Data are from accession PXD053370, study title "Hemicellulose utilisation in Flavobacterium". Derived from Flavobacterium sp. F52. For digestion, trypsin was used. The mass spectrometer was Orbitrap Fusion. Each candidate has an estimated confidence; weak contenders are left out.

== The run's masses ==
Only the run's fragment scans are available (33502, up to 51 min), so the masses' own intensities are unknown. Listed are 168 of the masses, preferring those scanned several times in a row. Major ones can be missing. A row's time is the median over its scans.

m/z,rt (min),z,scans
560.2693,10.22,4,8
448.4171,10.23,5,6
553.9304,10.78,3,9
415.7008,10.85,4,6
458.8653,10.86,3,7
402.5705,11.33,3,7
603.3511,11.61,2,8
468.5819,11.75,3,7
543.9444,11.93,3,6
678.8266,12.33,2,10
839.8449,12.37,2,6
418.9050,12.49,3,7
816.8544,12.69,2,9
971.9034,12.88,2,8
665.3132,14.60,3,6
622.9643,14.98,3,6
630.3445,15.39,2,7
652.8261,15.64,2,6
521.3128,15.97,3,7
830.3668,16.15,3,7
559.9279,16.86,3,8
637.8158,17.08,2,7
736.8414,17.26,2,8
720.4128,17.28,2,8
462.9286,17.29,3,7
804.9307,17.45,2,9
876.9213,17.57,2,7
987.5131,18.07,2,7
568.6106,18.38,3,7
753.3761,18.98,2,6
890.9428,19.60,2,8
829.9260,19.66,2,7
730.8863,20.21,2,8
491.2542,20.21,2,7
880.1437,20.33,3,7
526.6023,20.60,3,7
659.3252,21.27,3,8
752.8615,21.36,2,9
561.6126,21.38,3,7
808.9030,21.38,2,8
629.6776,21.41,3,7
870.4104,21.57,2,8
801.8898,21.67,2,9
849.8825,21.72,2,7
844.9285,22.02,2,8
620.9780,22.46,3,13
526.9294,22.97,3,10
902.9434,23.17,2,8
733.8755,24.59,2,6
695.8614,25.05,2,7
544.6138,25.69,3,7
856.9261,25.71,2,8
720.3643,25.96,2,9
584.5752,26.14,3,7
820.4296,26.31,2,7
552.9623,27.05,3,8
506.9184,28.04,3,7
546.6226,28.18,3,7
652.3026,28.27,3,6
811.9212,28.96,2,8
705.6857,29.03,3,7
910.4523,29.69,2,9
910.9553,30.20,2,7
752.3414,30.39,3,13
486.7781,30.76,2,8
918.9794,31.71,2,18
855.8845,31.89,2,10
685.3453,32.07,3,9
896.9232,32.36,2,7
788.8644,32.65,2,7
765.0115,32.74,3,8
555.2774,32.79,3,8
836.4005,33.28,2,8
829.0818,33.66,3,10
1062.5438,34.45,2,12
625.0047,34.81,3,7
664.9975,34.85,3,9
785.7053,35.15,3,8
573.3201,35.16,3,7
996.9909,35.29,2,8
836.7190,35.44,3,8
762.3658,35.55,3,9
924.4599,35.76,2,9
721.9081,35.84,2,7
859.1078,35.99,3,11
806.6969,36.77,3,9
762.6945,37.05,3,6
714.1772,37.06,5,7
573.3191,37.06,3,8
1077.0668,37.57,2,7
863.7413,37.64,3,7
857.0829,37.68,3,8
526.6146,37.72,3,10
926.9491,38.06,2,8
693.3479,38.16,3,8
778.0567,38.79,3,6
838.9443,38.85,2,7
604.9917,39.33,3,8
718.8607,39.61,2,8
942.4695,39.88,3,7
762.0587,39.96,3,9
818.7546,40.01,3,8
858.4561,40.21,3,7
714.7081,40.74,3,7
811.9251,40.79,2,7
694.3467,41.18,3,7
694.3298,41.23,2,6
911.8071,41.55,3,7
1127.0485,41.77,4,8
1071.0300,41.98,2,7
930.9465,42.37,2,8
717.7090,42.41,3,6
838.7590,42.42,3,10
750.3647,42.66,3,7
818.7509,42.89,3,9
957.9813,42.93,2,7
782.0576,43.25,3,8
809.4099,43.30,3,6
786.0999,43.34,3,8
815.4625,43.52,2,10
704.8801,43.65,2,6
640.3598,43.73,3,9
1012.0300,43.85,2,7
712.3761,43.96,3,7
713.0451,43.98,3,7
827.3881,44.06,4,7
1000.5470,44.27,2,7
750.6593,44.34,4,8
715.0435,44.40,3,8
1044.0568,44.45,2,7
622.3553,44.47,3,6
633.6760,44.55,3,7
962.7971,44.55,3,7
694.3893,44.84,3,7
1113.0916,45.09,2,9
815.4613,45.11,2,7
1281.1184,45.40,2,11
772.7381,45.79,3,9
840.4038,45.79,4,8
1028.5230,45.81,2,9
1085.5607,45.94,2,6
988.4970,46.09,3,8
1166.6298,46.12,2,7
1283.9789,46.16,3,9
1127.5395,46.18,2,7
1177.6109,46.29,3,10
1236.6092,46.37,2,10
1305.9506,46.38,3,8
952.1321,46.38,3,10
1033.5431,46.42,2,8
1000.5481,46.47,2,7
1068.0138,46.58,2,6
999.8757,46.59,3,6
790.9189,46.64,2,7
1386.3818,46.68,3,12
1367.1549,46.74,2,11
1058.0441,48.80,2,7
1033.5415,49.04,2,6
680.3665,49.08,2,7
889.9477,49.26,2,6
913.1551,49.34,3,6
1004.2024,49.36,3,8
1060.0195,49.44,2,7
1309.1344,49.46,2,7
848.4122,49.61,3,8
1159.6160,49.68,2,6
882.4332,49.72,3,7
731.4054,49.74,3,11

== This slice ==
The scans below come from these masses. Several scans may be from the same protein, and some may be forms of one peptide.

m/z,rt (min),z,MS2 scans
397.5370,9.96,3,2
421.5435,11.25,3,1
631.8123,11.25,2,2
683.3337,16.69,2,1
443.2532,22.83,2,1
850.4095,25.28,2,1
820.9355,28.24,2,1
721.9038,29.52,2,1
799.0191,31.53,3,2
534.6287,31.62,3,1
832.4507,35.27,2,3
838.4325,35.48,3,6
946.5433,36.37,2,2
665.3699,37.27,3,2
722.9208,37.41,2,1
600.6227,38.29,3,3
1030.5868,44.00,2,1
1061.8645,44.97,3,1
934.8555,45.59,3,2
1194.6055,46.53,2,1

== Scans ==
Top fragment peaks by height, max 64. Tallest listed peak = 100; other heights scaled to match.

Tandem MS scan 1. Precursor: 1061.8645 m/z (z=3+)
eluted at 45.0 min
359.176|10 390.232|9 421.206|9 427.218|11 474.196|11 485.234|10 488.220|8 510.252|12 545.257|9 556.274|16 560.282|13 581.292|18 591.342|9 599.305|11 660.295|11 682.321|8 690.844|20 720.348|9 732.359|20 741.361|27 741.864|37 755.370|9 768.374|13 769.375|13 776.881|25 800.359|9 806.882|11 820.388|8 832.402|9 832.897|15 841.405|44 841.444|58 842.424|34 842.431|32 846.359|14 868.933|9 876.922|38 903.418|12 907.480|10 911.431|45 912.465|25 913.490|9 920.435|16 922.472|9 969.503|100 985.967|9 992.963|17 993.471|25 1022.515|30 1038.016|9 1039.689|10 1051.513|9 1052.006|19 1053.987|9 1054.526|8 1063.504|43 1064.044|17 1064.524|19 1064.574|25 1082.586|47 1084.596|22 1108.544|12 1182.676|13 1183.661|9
Fragment matches: 969.503 y9, 841.444 y7, 1082.586 y10, 911.431 b17-18(2+), 841.405 b15(2+), 876.922 b16(2+), 741.864 b13(2+) iso1, 1022.515 b9, 741.361 b13(2+), 912.465 y8, 993.471 b18-17(2+), 776.881 b14(2+), 1064.574 y10-18, 690.844 b12(2+), 732.359 b13-18(2+), 1052.006 b19(2+) iso1, 992.963 b18-18(2+), 920.435 b17(2+), 832.897 b15-17(2+), 560.282 b10(2+), 768.374 b14-17(2+), 474.196 int DPFN, 660.295 int PFNTAE, 907.480 b8, 421.206 int ASYV, 1051.513 b19(2+), 591.342 y5, 832.402 b15-18(2+), 682.321 b12-17(2+)
Putative peptide: IIDISHDIDPFNTAEASYVIGASYLSFPK
Probability: 99%

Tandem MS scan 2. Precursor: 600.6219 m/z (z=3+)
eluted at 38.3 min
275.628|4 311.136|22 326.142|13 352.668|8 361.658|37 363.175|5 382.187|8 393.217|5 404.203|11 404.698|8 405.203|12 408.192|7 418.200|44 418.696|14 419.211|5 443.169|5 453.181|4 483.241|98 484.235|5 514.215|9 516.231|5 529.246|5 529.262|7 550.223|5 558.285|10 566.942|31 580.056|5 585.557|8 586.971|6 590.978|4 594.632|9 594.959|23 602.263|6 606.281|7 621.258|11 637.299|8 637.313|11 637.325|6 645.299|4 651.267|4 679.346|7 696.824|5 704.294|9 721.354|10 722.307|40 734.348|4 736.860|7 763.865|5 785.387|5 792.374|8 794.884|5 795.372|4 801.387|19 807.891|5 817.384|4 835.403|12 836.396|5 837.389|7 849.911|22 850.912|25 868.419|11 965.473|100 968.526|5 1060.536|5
Fragment matches: 965.473 y7, 483.241 y7(2+), 418.200 b8(2+), 722.307 b7, 361.658 b7(2+), 566.942 y14(3+), 594.959 parent-17(3+), 849.911 y14(2+), 311.136 int FY, 801.387 y13(2+), 326.142 b6(2+), 835.403 b8, 868.419 y6, 621.258 int PEDAHA, 721.354 y5, 558.285 y4, 514.215 b5, 594.632 parent-18(3+), 704.294 b7-18, 352.668 y5-17(2+), 792.374 y13-18(2+), 736.860 y12(2+), 679.346 y11(2+), 408.192 int PFY, 550.223 int PEDAH, 443.169 b4, 1060.536 y8-18, 393.217 y3-18, 651.267 b6, 817.384 b8-18
Putative peptide: TPEDAHAIPFYFYTK
Probability: 99%

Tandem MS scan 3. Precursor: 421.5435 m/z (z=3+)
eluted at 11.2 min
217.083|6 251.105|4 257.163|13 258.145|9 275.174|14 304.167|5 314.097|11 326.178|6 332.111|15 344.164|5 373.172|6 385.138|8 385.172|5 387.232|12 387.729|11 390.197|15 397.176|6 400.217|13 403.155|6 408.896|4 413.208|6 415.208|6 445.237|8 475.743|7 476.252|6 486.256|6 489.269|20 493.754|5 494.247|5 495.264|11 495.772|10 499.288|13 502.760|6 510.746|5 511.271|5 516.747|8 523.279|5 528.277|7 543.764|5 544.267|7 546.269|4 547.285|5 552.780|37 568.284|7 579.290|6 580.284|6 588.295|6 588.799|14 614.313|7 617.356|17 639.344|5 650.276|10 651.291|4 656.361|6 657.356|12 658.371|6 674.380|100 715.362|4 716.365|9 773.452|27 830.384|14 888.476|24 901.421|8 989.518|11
Fragment matches: 674.380 y6, 552.780 y10(2+), 773.452 y7, 888.476 y8, 489.269 y4, 617.356 y5, 390.197 y3, 275.174 y2, 400.217 int DVGK, 387.232 y7(2+), 657.356 y6-17, 495.264 y9(2+), 989.518 y9, 258.145 y2-17, 544.267 y10-17(2+), 373.172 y3-17, 486.256 y9-18(2+), 217.083 int DT, 588.295 y11(2+), 579.290 y11-18(2+), 656.361 y6-18, 543.764 y10-18(2+)
Putative peptide: SADTDVGKVDQK
Probability: 99%

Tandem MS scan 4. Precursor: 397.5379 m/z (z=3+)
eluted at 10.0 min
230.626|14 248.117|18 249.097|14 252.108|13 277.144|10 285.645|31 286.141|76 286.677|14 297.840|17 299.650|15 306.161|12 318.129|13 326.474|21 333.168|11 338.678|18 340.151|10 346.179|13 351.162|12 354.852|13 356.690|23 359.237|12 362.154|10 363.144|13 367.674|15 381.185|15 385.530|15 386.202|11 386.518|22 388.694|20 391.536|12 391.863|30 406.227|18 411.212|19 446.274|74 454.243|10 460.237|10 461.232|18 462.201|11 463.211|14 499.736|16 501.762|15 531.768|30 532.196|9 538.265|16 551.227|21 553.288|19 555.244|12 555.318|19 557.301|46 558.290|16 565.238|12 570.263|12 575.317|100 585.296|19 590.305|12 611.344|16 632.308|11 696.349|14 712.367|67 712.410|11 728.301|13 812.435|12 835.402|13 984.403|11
Fragment matches: 575.317 y5, 446.274 y4, 712.367 y6, 557.301 y5-18, 391.863 parent-17(3+), 531.768 y9(2+), 356.690 y6(2+), 406.227 y7(2+), 248.117 b2-18, 461.232 b4-18, 499.736 b9-18(2+), 558.290 y5-17, 299.650 b5-18(2+), 249.097 b2-17, 252.108 int HN, 354.852 y9(3+), 363.144 b3-17, 728.301 b6-17, 391.536 parent-18(3+), 359.237 y3, 462.201 b4-17, 454.243 y8-18(2+), 362.154 b3-18
Putative peptide: QHNVHESIAR
Probability: 99%

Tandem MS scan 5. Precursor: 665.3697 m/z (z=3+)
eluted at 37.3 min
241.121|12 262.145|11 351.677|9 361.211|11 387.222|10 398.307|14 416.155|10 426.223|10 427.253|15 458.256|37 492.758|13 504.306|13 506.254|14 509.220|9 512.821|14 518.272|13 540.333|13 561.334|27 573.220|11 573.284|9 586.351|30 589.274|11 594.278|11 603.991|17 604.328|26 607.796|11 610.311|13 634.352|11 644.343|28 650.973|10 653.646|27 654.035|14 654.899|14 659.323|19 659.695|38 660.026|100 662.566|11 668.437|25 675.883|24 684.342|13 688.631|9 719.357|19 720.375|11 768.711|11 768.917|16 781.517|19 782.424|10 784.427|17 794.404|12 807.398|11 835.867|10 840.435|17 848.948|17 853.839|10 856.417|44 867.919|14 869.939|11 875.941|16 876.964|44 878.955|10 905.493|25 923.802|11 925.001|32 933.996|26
Fragment matches: 856.417 y7, 876.964 y15(2+), 659.695 parent-17(3+), 458.256 y4, 925.001 y16-17(2+), 644.343 y5, 561.334 b10-17(2+), 668.437 b6, 675.883 b12(2+), 781.517 b7, 768.917 b13(2+), 427.253 int LALE, 512.821 b9(2+), 504.306 b9-17(2+), 361.211 y3, 720.375 y12(2+)
Putative peptide: KLALEILKDNPDWPVDK
Probability: 99%

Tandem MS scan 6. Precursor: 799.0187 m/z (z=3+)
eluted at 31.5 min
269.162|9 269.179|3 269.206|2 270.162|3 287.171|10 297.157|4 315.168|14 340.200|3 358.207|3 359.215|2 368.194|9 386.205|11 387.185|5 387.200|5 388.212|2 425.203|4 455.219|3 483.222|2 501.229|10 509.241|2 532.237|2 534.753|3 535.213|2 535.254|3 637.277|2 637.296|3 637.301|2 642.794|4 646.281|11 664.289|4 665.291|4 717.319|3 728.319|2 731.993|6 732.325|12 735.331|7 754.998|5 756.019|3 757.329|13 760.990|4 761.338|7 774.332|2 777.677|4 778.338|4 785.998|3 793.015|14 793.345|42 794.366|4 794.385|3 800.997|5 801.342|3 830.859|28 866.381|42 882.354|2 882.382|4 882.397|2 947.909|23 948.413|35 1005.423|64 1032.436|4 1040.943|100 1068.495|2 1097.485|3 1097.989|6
Fragment matches: 1040.943 y18(2+), 1005.423 y17(2+), 866.381 y15(2+), 793.345 parent-17(3+), 948.413 y16(2+) iso1, 830.859 y14(2+), 947.909 y16(2+), 793.015 parent-18(3+), 315.168 b4, 757.329 y13(2+), 732.325 y19(3+) iso1, 386.205 b5, 646.281 b7-18, 287.171 a4, 501.229 b6, 368.194 b5-18, 735.331 b8, 731.993 y19(3+), 1097.989 y19(2+) iso1, 387.185 int SIAD, 297.157 b4-18, 425.203 y3, 642.794 y11(2+), 1032.436 y18-17(2+), 664.289 b7, 358.207 a5, 717.319 b8-18, 535.254 y9(2+) iso1, 534.753 y9(2+), 1097.485 y19(2+), 882.397 b9, 483.222 b6-18, 728.319 y6, 1068.495 y9
Putative peptide: GGSIADYAFNDSEPDKMTAYDK
Probability: 98%

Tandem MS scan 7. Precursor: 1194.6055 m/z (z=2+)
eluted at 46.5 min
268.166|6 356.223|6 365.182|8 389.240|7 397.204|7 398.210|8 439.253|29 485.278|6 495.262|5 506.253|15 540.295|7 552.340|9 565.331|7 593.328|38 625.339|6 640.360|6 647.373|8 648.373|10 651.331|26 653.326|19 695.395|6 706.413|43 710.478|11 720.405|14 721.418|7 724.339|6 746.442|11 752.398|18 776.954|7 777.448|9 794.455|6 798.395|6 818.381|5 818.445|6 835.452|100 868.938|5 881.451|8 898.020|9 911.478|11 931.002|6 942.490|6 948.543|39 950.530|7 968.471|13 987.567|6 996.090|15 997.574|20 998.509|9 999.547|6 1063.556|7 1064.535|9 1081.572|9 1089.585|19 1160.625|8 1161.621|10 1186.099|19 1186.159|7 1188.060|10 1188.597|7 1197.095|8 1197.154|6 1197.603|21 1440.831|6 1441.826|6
Fragment matches: 439.253 int PELV, 651.331 y5, 653.326 b6, 1089.585 y9, 1186.099 parent-17(2+), 752.398 b7, 506.253 b5, 968.471 b9, 1161.621 y10 iso1, 998.509 y17(2+), 1081.572 b10, 881.451 b8, 1160.625 y10, 1063.556 b10-18, 625.339 a6, 495.262 int AYIF
Putative peptide: TGAYIFVESIM[+15.9949]APELVDEFLK
Probability: 99%

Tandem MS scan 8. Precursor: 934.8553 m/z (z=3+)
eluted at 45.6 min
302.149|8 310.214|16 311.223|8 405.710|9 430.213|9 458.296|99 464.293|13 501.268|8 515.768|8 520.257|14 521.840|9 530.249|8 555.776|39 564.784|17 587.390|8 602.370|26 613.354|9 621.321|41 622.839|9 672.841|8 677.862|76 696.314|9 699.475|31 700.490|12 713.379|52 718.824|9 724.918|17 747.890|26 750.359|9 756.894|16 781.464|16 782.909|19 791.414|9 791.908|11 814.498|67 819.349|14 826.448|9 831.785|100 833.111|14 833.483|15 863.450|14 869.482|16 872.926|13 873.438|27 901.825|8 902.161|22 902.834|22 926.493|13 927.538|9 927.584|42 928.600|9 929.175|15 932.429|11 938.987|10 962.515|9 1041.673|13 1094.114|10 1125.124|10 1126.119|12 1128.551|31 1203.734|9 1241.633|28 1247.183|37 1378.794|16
Fragment matches: 831.785 y23(3+), 458.296 y4, 814.498 y7, 927.584 y8, 1247.183 y23(2+), 699.475 y6, 1128.551 b11, 1241.633 b12, 602.370 y10(2+), 902.161 y25(3+) iso1, 724.918 y13(2+), 781.464 y14(2+), 869.482 y24(3+), 310.214 b3, 929.175 parent-17(3+), 464.293 y8(2+), 1125.124 y21(2+), 1203.734 y10, 901.825 y25(3+), 302.149 int PFG
Putative peptide: VPIPFGSEETALIASSYILDLKPTIK
Probability: 90%

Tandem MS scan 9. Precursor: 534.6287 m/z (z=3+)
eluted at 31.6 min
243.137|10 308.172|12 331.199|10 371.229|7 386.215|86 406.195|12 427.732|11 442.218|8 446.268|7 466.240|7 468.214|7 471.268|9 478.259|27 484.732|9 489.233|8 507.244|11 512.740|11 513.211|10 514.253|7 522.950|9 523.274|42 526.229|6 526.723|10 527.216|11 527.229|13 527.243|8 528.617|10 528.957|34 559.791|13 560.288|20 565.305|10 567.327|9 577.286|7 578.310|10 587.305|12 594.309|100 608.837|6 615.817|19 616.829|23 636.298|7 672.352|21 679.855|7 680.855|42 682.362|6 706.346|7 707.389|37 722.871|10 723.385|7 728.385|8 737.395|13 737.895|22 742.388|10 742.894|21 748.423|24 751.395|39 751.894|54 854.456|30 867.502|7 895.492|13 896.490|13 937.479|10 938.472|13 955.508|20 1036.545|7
Fragment matches: 594.309 y5, 386.215 y3, 523.274 y4, 680.855 y11(2+), 707.389 y6, 528.957 parent-17(3+), 854.456 y7, 478.259 y8(2+), 748.423 b6, 737.895 y12(2+) iso1, 955.508 y8, 559.791 y9(2+), 896.490 b7 iso1, 737.395 y12(2+), 895.492 b7, 406.195 int EIY, 427.732 y7(2+), 507.244 int EIYT, 728.385 y12-18(2+), 371.229 b3, 577.286 y5-17, 867.502 a7, 608.837 b10(2+)
Putative peptide: KLEIYTFIAHPNR
Probability: 99%

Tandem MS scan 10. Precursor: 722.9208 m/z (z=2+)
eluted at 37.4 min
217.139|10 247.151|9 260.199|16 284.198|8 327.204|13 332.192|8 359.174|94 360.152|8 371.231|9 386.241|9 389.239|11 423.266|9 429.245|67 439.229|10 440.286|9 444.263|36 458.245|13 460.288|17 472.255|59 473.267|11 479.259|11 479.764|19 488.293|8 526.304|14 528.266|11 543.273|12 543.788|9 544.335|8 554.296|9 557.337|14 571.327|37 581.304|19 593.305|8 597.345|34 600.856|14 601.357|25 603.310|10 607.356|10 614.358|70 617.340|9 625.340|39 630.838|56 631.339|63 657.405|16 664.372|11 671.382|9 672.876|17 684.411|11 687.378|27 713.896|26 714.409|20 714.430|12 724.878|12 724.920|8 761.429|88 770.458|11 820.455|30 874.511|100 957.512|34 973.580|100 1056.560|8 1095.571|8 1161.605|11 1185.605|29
Fragment matches: 874.511 y9, 973.580 y10, 359.174 b3, 761.429 y8, 614.358 y7, 429.245 y5, 472.255 b4, 571.327 b5, 444.263 a4, 714.409 parent-17(2+), 657.405 y13(2+), 557.337 y6, 600.856 y12(2+), 327.204 int NIV, 684.411 b6, 217.139 a2, 440.286 int INIV, 554.296 b5-17, 332.192 y4
Putative peptide: MINIVLFGKPGAGK
Probability: 99%
Probably mixed in: ALVGFHVGGFAEIK [z=2] - 284.198 b3, 389.239 y3, 625.340 b6, 820.455 y8, 957.512 y9, 1056.560 b11, 1161.605 y11, 1185.605 b12

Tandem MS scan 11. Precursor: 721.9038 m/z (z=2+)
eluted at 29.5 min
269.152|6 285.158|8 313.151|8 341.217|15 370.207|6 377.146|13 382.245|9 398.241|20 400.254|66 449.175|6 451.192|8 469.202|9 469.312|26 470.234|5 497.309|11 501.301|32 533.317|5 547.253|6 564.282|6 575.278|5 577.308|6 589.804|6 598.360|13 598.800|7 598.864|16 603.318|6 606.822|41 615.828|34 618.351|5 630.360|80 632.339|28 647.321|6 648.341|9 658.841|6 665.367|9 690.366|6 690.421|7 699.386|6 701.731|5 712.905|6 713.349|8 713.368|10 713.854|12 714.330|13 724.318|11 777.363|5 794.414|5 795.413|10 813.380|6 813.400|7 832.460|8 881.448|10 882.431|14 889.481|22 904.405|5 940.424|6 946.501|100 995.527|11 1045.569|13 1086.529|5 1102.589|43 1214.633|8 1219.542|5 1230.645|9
Fragment matches: 946.501 y10, 400.254 y4, 1102.589 y12, 606.822 y13-18(2+), 615.828 y13(2+), 501.301 y5, 632.339 y6, 469.312 a5, 889.481 y9, 398.241 b4, 341.217 b3, 1045.569 y11, 497.309 b5, 1230.645 y13, 382.245 y4-18, 665.367 y14(2+), 832.460 y8, 712.905 parent-18(2+)
Putative peptide: IVQGVGGSLMTPVGK
Probability: 99%

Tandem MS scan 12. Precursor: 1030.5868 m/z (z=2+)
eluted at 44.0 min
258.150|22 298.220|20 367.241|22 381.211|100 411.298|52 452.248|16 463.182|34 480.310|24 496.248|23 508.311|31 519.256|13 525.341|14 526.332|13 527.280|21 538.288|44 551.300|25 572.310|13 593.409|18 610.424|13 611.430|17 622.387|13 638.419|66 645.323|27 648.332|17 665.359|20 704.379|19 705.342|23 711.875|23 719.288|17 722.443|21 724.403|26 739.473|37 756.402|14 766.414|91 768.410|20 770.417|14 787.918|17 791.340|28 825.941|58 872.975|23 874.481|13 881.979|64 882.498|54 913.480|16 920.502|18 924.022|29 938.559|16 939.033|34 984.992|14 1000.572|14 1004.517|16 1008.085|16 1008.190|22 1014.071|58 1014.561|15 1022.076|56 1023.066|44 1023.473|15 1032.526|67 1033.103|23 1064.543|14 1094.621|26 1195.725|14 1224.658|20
Fragment matches: 381.211 y3, 766.414 y7, 638.419 b6, 881.979 y16(2+), 1022.076 parent-17(2+), 411.298 b4, 739.473 b7, 508.311 b5-17, 711.875 y13(2+), 872.975 y16-18(2+), 722.443 b7-17, 665.359 y6, 648.332 y6-17, 525.341 b5, 610.424 a6
Putative peptide: LAILNLTNNTLLTNAVSFK
Probability: 90%

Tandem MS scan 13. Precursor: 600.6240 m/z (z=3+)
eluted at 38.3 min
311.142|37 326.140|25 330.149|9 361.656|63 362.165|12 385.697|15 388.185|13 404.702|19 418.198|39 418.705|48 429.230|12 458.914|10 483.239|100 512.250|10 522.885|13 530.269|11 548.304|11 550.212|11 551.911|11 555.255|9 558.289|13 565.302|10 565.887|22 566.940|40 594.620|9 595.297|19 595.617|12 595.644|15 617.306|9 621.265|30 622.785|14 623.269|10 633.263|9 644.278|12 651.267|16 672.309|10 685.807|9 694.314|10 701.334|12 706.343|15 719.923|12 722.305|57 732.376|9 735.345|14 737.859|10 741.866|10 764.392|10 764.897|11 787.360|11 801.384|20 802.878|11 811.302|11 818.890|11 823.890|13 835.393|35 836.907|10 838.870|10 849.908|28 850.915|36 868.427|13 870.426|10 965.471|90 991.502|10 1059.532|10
Same precursor as scan 2 and at about the same time. Shared peaks include that scan's b8(2+), y4, y6, y7, y7(2+), y13(2+), y14(2+) and y14(3+).
Fragment matches: 483.239 y7(2+), 965.471 y7, 361.656 b7(2+), 722.305 b7, 566.940 y14(3+), 418.198 b8(2+), 835.393 b8, 621.265 int FYFY, 849.908 y14(2+), 326.140 b6(2+), 801.384 y13(2+), 651.267 b6, 558.289 y4, 868.427 y6, 694.314 a7, 555.255 int PFYF, 594.620 parent-18(3+), 633.263 b6-18
Putative peptide: TPEDAHAIPFYFYTK
Probability: 99%

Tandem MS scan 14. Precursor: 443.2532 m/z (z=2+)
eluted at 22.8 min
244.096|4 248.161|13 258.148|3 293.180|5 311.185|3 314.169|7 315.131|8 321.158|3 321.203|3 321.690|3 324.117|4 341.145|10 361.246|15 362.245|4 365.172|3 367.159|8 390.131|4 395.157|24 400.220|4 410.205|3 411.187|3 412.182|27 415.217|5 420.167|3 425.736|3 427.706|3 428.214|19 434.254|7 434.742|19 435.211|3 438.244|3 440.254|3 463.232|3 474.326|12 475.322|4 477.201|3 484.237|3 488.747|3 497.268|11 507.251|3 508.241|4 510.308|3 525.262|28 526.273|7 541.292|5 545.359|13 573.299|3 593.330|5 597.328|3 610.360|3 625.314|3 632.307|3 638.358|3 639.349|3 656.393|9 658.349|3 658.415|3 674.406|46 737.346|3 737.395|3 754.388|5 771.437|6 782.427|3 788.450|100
Fragment matches: 788.450 y7, 674.406 y6, 525.262 b5, 412.182 b4, 395.157 b4-17, 428.214 int NEAL, 434.742 parent-17(2+), 361.246 y3, 248.161 y2, 545.359 y5, 474.326 y4, 497.268 a5, 341.145 b3, 656.393 y6-18, 315.131 int NEA, 434.254 parent-18(2+), 314.169 int EAL, 771.437 y7-17, 508.241 b5-17, 324.117 b3-17, 507.251 b5-18, 638.358 b6
Putative peptide: PNEALITK
Probability: 99%

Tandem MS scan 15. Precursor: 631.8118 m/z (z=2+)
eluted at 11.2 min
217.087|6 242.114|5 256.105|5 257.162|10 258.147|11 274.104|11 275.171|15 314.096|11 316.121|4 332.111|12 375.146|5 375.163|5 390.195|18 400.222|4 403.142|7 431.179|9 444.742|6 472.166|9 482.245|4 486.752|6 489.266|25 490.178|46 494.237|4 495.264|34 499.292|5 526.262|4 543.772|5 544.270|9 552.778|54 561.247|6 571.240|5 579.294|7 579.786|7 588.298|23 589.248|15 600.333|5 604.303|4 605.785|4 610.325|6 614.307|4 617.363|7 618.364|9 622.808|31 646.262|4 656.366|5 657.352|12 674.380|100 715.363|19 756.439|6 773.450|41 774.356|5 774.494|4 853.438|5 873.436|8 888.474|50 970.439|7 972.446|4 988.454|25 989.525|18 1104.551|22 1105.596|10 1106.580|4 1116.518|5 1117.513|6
Same neutral mass as scan 3, at another charge and at about the same time. The peaks in common include that scan's y5, y6, y7, y8, y9, y9(2+), y10(2+) and y11(2+).
Fragment matches: 674.380 y6, 552.778 y10(2+), 888.474 y8, 490.178 b5, 773.450 y7, 495.264 y9(2+), 622.808 parent-18(2+), 988.454 b10, 489.266 y4, 588.298 y11(2+), 1104.551 y10, 989.525 y9, 390.195 y3, 275.171 y2, 589.248 b6, 657.352 y6-17, 274.104 b3, 258.147 y2-17, 257.162 y2-18, 544.270 y10-17(2+), 472.166 b5-18, 431.179 int DTDV, 873.436 b9, 579.786 y11-17(2+), 617.363 y5, 403.142 int ADTD, 579.294 y11-18(2+), 970.439 b10-18, 561.247 a6, 444.742 y8(2+), 486.752 y9-17(2+), 1117.513 b11 iso1, 375.146 b4, 774.356 b8, 1116.518 b11, 571.240 b6-18, 600.333 y5-17, 656.366 y6-18, 543.772 y10-18(2+), 646.262 b7
Putative peptide: SADTDVGKVDQK
Probability: 99%

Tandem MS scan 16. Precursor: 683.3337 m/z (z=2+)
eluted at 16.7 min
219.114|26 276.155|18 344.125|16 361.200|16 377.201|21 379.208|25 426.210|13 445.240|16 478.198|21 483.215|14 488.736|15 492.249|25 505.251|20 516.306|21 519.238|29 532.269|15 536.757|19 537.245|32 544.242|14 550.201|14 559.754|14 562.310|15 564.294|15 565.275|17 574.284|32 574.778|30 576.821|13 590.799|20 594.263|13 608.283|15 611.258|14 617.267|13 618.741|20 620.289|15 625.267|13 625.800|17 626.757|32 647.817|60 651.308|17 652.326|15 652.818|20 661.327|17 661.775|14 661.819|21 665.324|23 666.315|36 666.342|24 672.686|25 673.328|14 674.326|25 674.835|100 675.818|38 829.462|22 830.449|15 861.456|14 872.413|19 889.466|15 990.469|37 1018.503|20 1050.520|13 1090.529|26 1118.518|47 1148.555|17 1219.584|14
Fragment matches: 674.835 parent-17(2+), 647.817 y10(2+), 574.284 y9(2+), 537.245 b9-17(2+), 219.114 b2, 1090.529 b9, 674.326 parent-18(2+), 377.201 y3, 1018.503 y8, 536.757 b9-18(2+), 276.155 y2, 565.275 y9-18(2+), 445.240 y7(2+), 620.289 y5, 889.466 y7
Putative peptide: AFEELRENTEK
Probability: 99%

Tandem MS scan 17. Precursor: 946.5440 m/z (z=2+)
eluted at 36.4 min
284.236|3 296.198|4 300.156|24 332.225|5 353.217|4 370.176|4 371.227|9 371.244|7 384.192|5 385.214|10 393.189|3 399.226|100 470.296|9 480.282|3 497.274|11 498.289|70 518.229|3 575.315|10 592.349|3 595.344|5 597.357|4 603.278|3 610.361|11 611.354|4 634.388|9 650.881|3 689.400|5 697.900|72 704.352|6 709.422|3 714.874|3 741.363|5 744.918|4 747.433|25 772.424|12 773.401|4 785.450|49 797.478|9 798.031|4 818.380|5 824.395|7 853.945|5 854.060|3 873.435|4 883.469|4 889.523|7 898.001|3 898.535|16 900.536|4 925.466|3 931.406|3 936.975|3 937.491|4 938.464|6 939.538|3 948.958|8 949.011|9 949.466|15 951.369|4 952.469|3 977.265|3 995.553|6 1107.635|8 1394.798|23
Fragment matches: 399.226 b4, 697.900 y13(2+), 498.289 b5, 785.450 y7, 747.433 y14(2+), 300.156 b3, 1394.798 y13, 898.535 y8, 497.274 int PSQAI, 575.315 y5, 371.227 a4, 470.296 a5, 1107.635 b11, 689.400 y13-17(2+), 332.225 y3, 595.344 b6, 296.198 int VVP, 597.357 y11-17(2+), 480.282 b5-18
Putative peptide: DAIVVPSQAIIPIQDGKK
Probability: 90%

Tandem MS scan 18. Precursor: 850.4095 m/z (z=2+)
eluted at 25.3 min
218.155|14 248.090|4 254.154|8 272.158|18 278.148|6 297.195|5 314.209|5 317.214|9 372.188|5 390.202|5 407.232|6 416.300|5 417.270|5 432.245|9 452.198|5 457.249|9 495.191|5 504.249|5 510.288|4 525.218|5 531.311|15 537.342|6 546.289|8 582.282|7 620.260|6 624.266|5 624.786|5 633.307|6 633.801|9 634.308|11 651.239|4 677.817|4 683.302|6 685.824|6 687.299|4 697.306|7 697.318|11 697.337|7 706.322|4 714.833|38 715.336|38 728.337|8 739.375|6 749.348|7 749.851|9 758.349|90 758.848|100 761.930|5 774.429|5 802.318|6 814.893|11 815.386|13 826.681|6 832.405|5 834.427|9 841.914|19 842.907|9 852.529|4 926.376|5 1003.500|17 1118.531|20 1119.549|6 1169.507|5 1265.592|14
Fragment matches: 758.848 y13(2+) iso1, 758.349 y13(2+), 715.336 y12(2+) iso1, 714.833 y12(2+), 1118.531 y10, 272.158 b3, 1003.500 y9, 531.311 y5, 1265.592 y11, 814.893 y14(2+), 697.318 b6, 317.214 y3, 749.851 y13-17(2+), 432.245 y4, 254.154 b3-18, 582.282 b5, 749.348 y13-18(2+), 633.307 y11(2+), 683.302 b12-18(2+), 926.376 b8, 624.786 y11-17(2+), 774.429 y7, 1169.507 b10, 706.322 y12-17(2+)
Putative peptide: AISYFDNDKDVDVAK
Probability: 99%

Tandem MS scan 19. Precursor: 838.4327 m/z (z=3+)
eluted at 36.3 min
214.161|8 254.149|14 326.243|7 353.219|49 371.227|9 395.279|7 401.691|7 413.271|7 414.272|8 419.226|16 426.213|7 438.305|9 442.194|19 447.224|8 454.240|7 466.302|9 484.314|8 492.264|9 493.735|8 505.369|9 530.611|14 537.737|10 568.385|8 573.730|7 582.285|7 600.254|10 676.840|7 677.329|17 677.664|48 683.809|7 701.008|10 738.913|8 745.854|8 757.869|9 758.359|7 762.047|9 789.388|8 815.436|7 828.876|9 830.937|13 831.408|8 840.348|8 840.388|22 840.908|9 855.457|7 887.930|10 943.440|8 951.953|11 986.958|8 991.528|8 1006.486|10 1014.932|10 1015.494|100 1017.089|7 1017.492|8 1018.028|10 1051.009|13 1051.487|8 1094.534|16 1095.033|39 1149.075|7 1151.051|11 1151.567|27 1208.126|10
Fragment matches: nothing assigned
Putative peptide: no reliable match

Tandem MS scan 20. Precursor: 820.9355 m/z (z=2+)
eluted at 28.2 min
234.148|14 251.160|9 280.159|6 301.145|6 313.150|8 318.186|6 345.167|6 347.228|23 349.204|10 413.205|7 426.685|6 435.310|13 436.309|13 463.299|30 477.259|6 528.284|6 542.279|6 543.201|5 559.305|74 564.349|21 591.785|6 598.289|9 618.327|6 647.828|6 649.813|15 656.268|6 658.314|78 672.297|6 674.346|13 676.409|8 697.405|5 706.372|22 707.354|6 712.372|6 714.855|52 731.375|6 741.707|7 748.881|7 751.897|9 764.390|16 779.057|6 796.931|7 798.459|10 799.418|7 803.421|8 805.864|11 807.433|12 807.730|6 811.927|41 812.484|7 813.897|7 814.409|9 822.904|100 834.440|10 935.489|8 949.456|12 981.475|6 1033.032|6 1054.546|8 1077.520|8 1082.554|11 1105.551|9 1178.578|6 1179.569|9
Fragment matches: 658.314 y11(2+), 559.305 y5, 714.855 y12(2+), 811.927 parent-18(2+), 463.299 b4, 347.228 y3, 706.372 y6, 564.349 b5, 764.390 y13(2+), 234.148 y2, 807.433 b7, 949.456 y8, 1082.554 b9, 834.440 y7, 1077.520 y9, 935.489 b8, 1178.578 y10, 542.279 y5-17, 647.828 b11(2+)
Putative peptide: IVLHTQDQFPDISK
Probability: 99%

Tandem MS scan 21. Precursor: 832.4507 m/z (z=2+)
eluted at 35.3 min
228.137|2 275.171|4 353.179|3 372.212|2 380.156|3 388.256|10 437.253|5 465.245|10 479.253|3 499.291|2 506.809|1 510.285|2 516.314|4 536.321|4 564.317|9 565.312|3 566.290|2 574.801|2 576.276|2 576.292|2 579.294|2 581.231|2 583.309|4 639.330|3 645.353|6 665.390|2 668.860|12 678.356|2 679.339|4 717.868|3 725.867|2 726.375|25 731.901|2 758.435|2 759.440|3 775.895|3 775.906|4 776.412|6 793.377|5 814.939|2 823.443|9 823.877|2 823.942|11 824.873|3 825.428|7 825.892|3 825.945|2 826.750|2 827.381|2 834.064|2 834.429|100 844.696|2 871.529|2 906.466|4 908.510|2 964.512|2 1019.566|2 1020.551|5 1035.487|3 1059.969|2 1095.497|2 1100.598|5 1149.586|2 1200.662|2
Fragment matches: 726.375 y12(2+), 668.860 y11(2+), 823.942 parent-17(2+), 465.245 b4, 388.256 y3, 564.317 b5, 823.443 parent-18(2+), 776.412 y13(2+) iso1, 645.353 y5, 793.377 b7, 1100.598 y9, 437.253 a4, 516.314 y4, 906.466 b8, 536.321 a5, 275.171 y2, 775.906 y13(2+), 717.868 y12-17(2+), 871.529 y7, 758.435 y6, 574.801 b10(2+), 566.290 b10-17(2+), 499.291 y4-17, 510.285 b9(2+), 678.356 b6, 1019.566 b9
Putative peptide: IVDHVNDLLEQIQK
Probability: 99%

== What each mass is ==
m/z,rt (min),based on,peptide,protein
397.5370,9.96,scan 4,QHNVHESIAR,-
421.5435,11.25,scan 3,SADTDVGKVDQK,-
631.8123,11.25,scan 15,SADTDVGKVDQK,-
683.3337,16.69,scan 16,AFEELRENTEK,-
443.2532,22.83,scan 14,PNEALITK,-
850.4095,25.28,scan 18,AISYFDNDKDVDVAK,-
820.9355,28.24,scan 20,IVLHTQDQFPDISK,-
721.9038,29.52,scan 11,IVQGVGGSLMTPVGK,-
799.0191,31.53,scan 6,GGSIADYAFNDSEPDKMTAYDK,-
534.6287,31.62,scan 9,KLEIYTFIAHPNR,-
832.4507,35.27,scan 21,IVDHVNDLLEQIQK,-
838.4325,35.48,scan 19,not assigned,-
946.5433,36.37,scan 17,DAIVVPSQAIIPIQDGKK,-
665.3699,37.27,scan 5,KLALEILKDNPDWPVDK,-
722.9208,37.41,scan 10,MINIVLFGKPGAGK,Adenylate kinase (A0AAC9CZL4)
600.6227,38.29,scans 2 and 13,TPEDAHAIPFYFYTK,-
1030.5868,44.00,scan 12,LAILNLTNNTLLTNAVSFK,-
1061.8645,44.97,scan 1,IIDISHDIDPFNTAEASYVIGASYLSFPK,-
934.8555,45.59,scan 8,VPIPFGSEETALIASSYILDLKPTIK,-
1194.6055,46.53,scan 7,TGAYIFVESIM[+15.9949]APELVDEFLK,-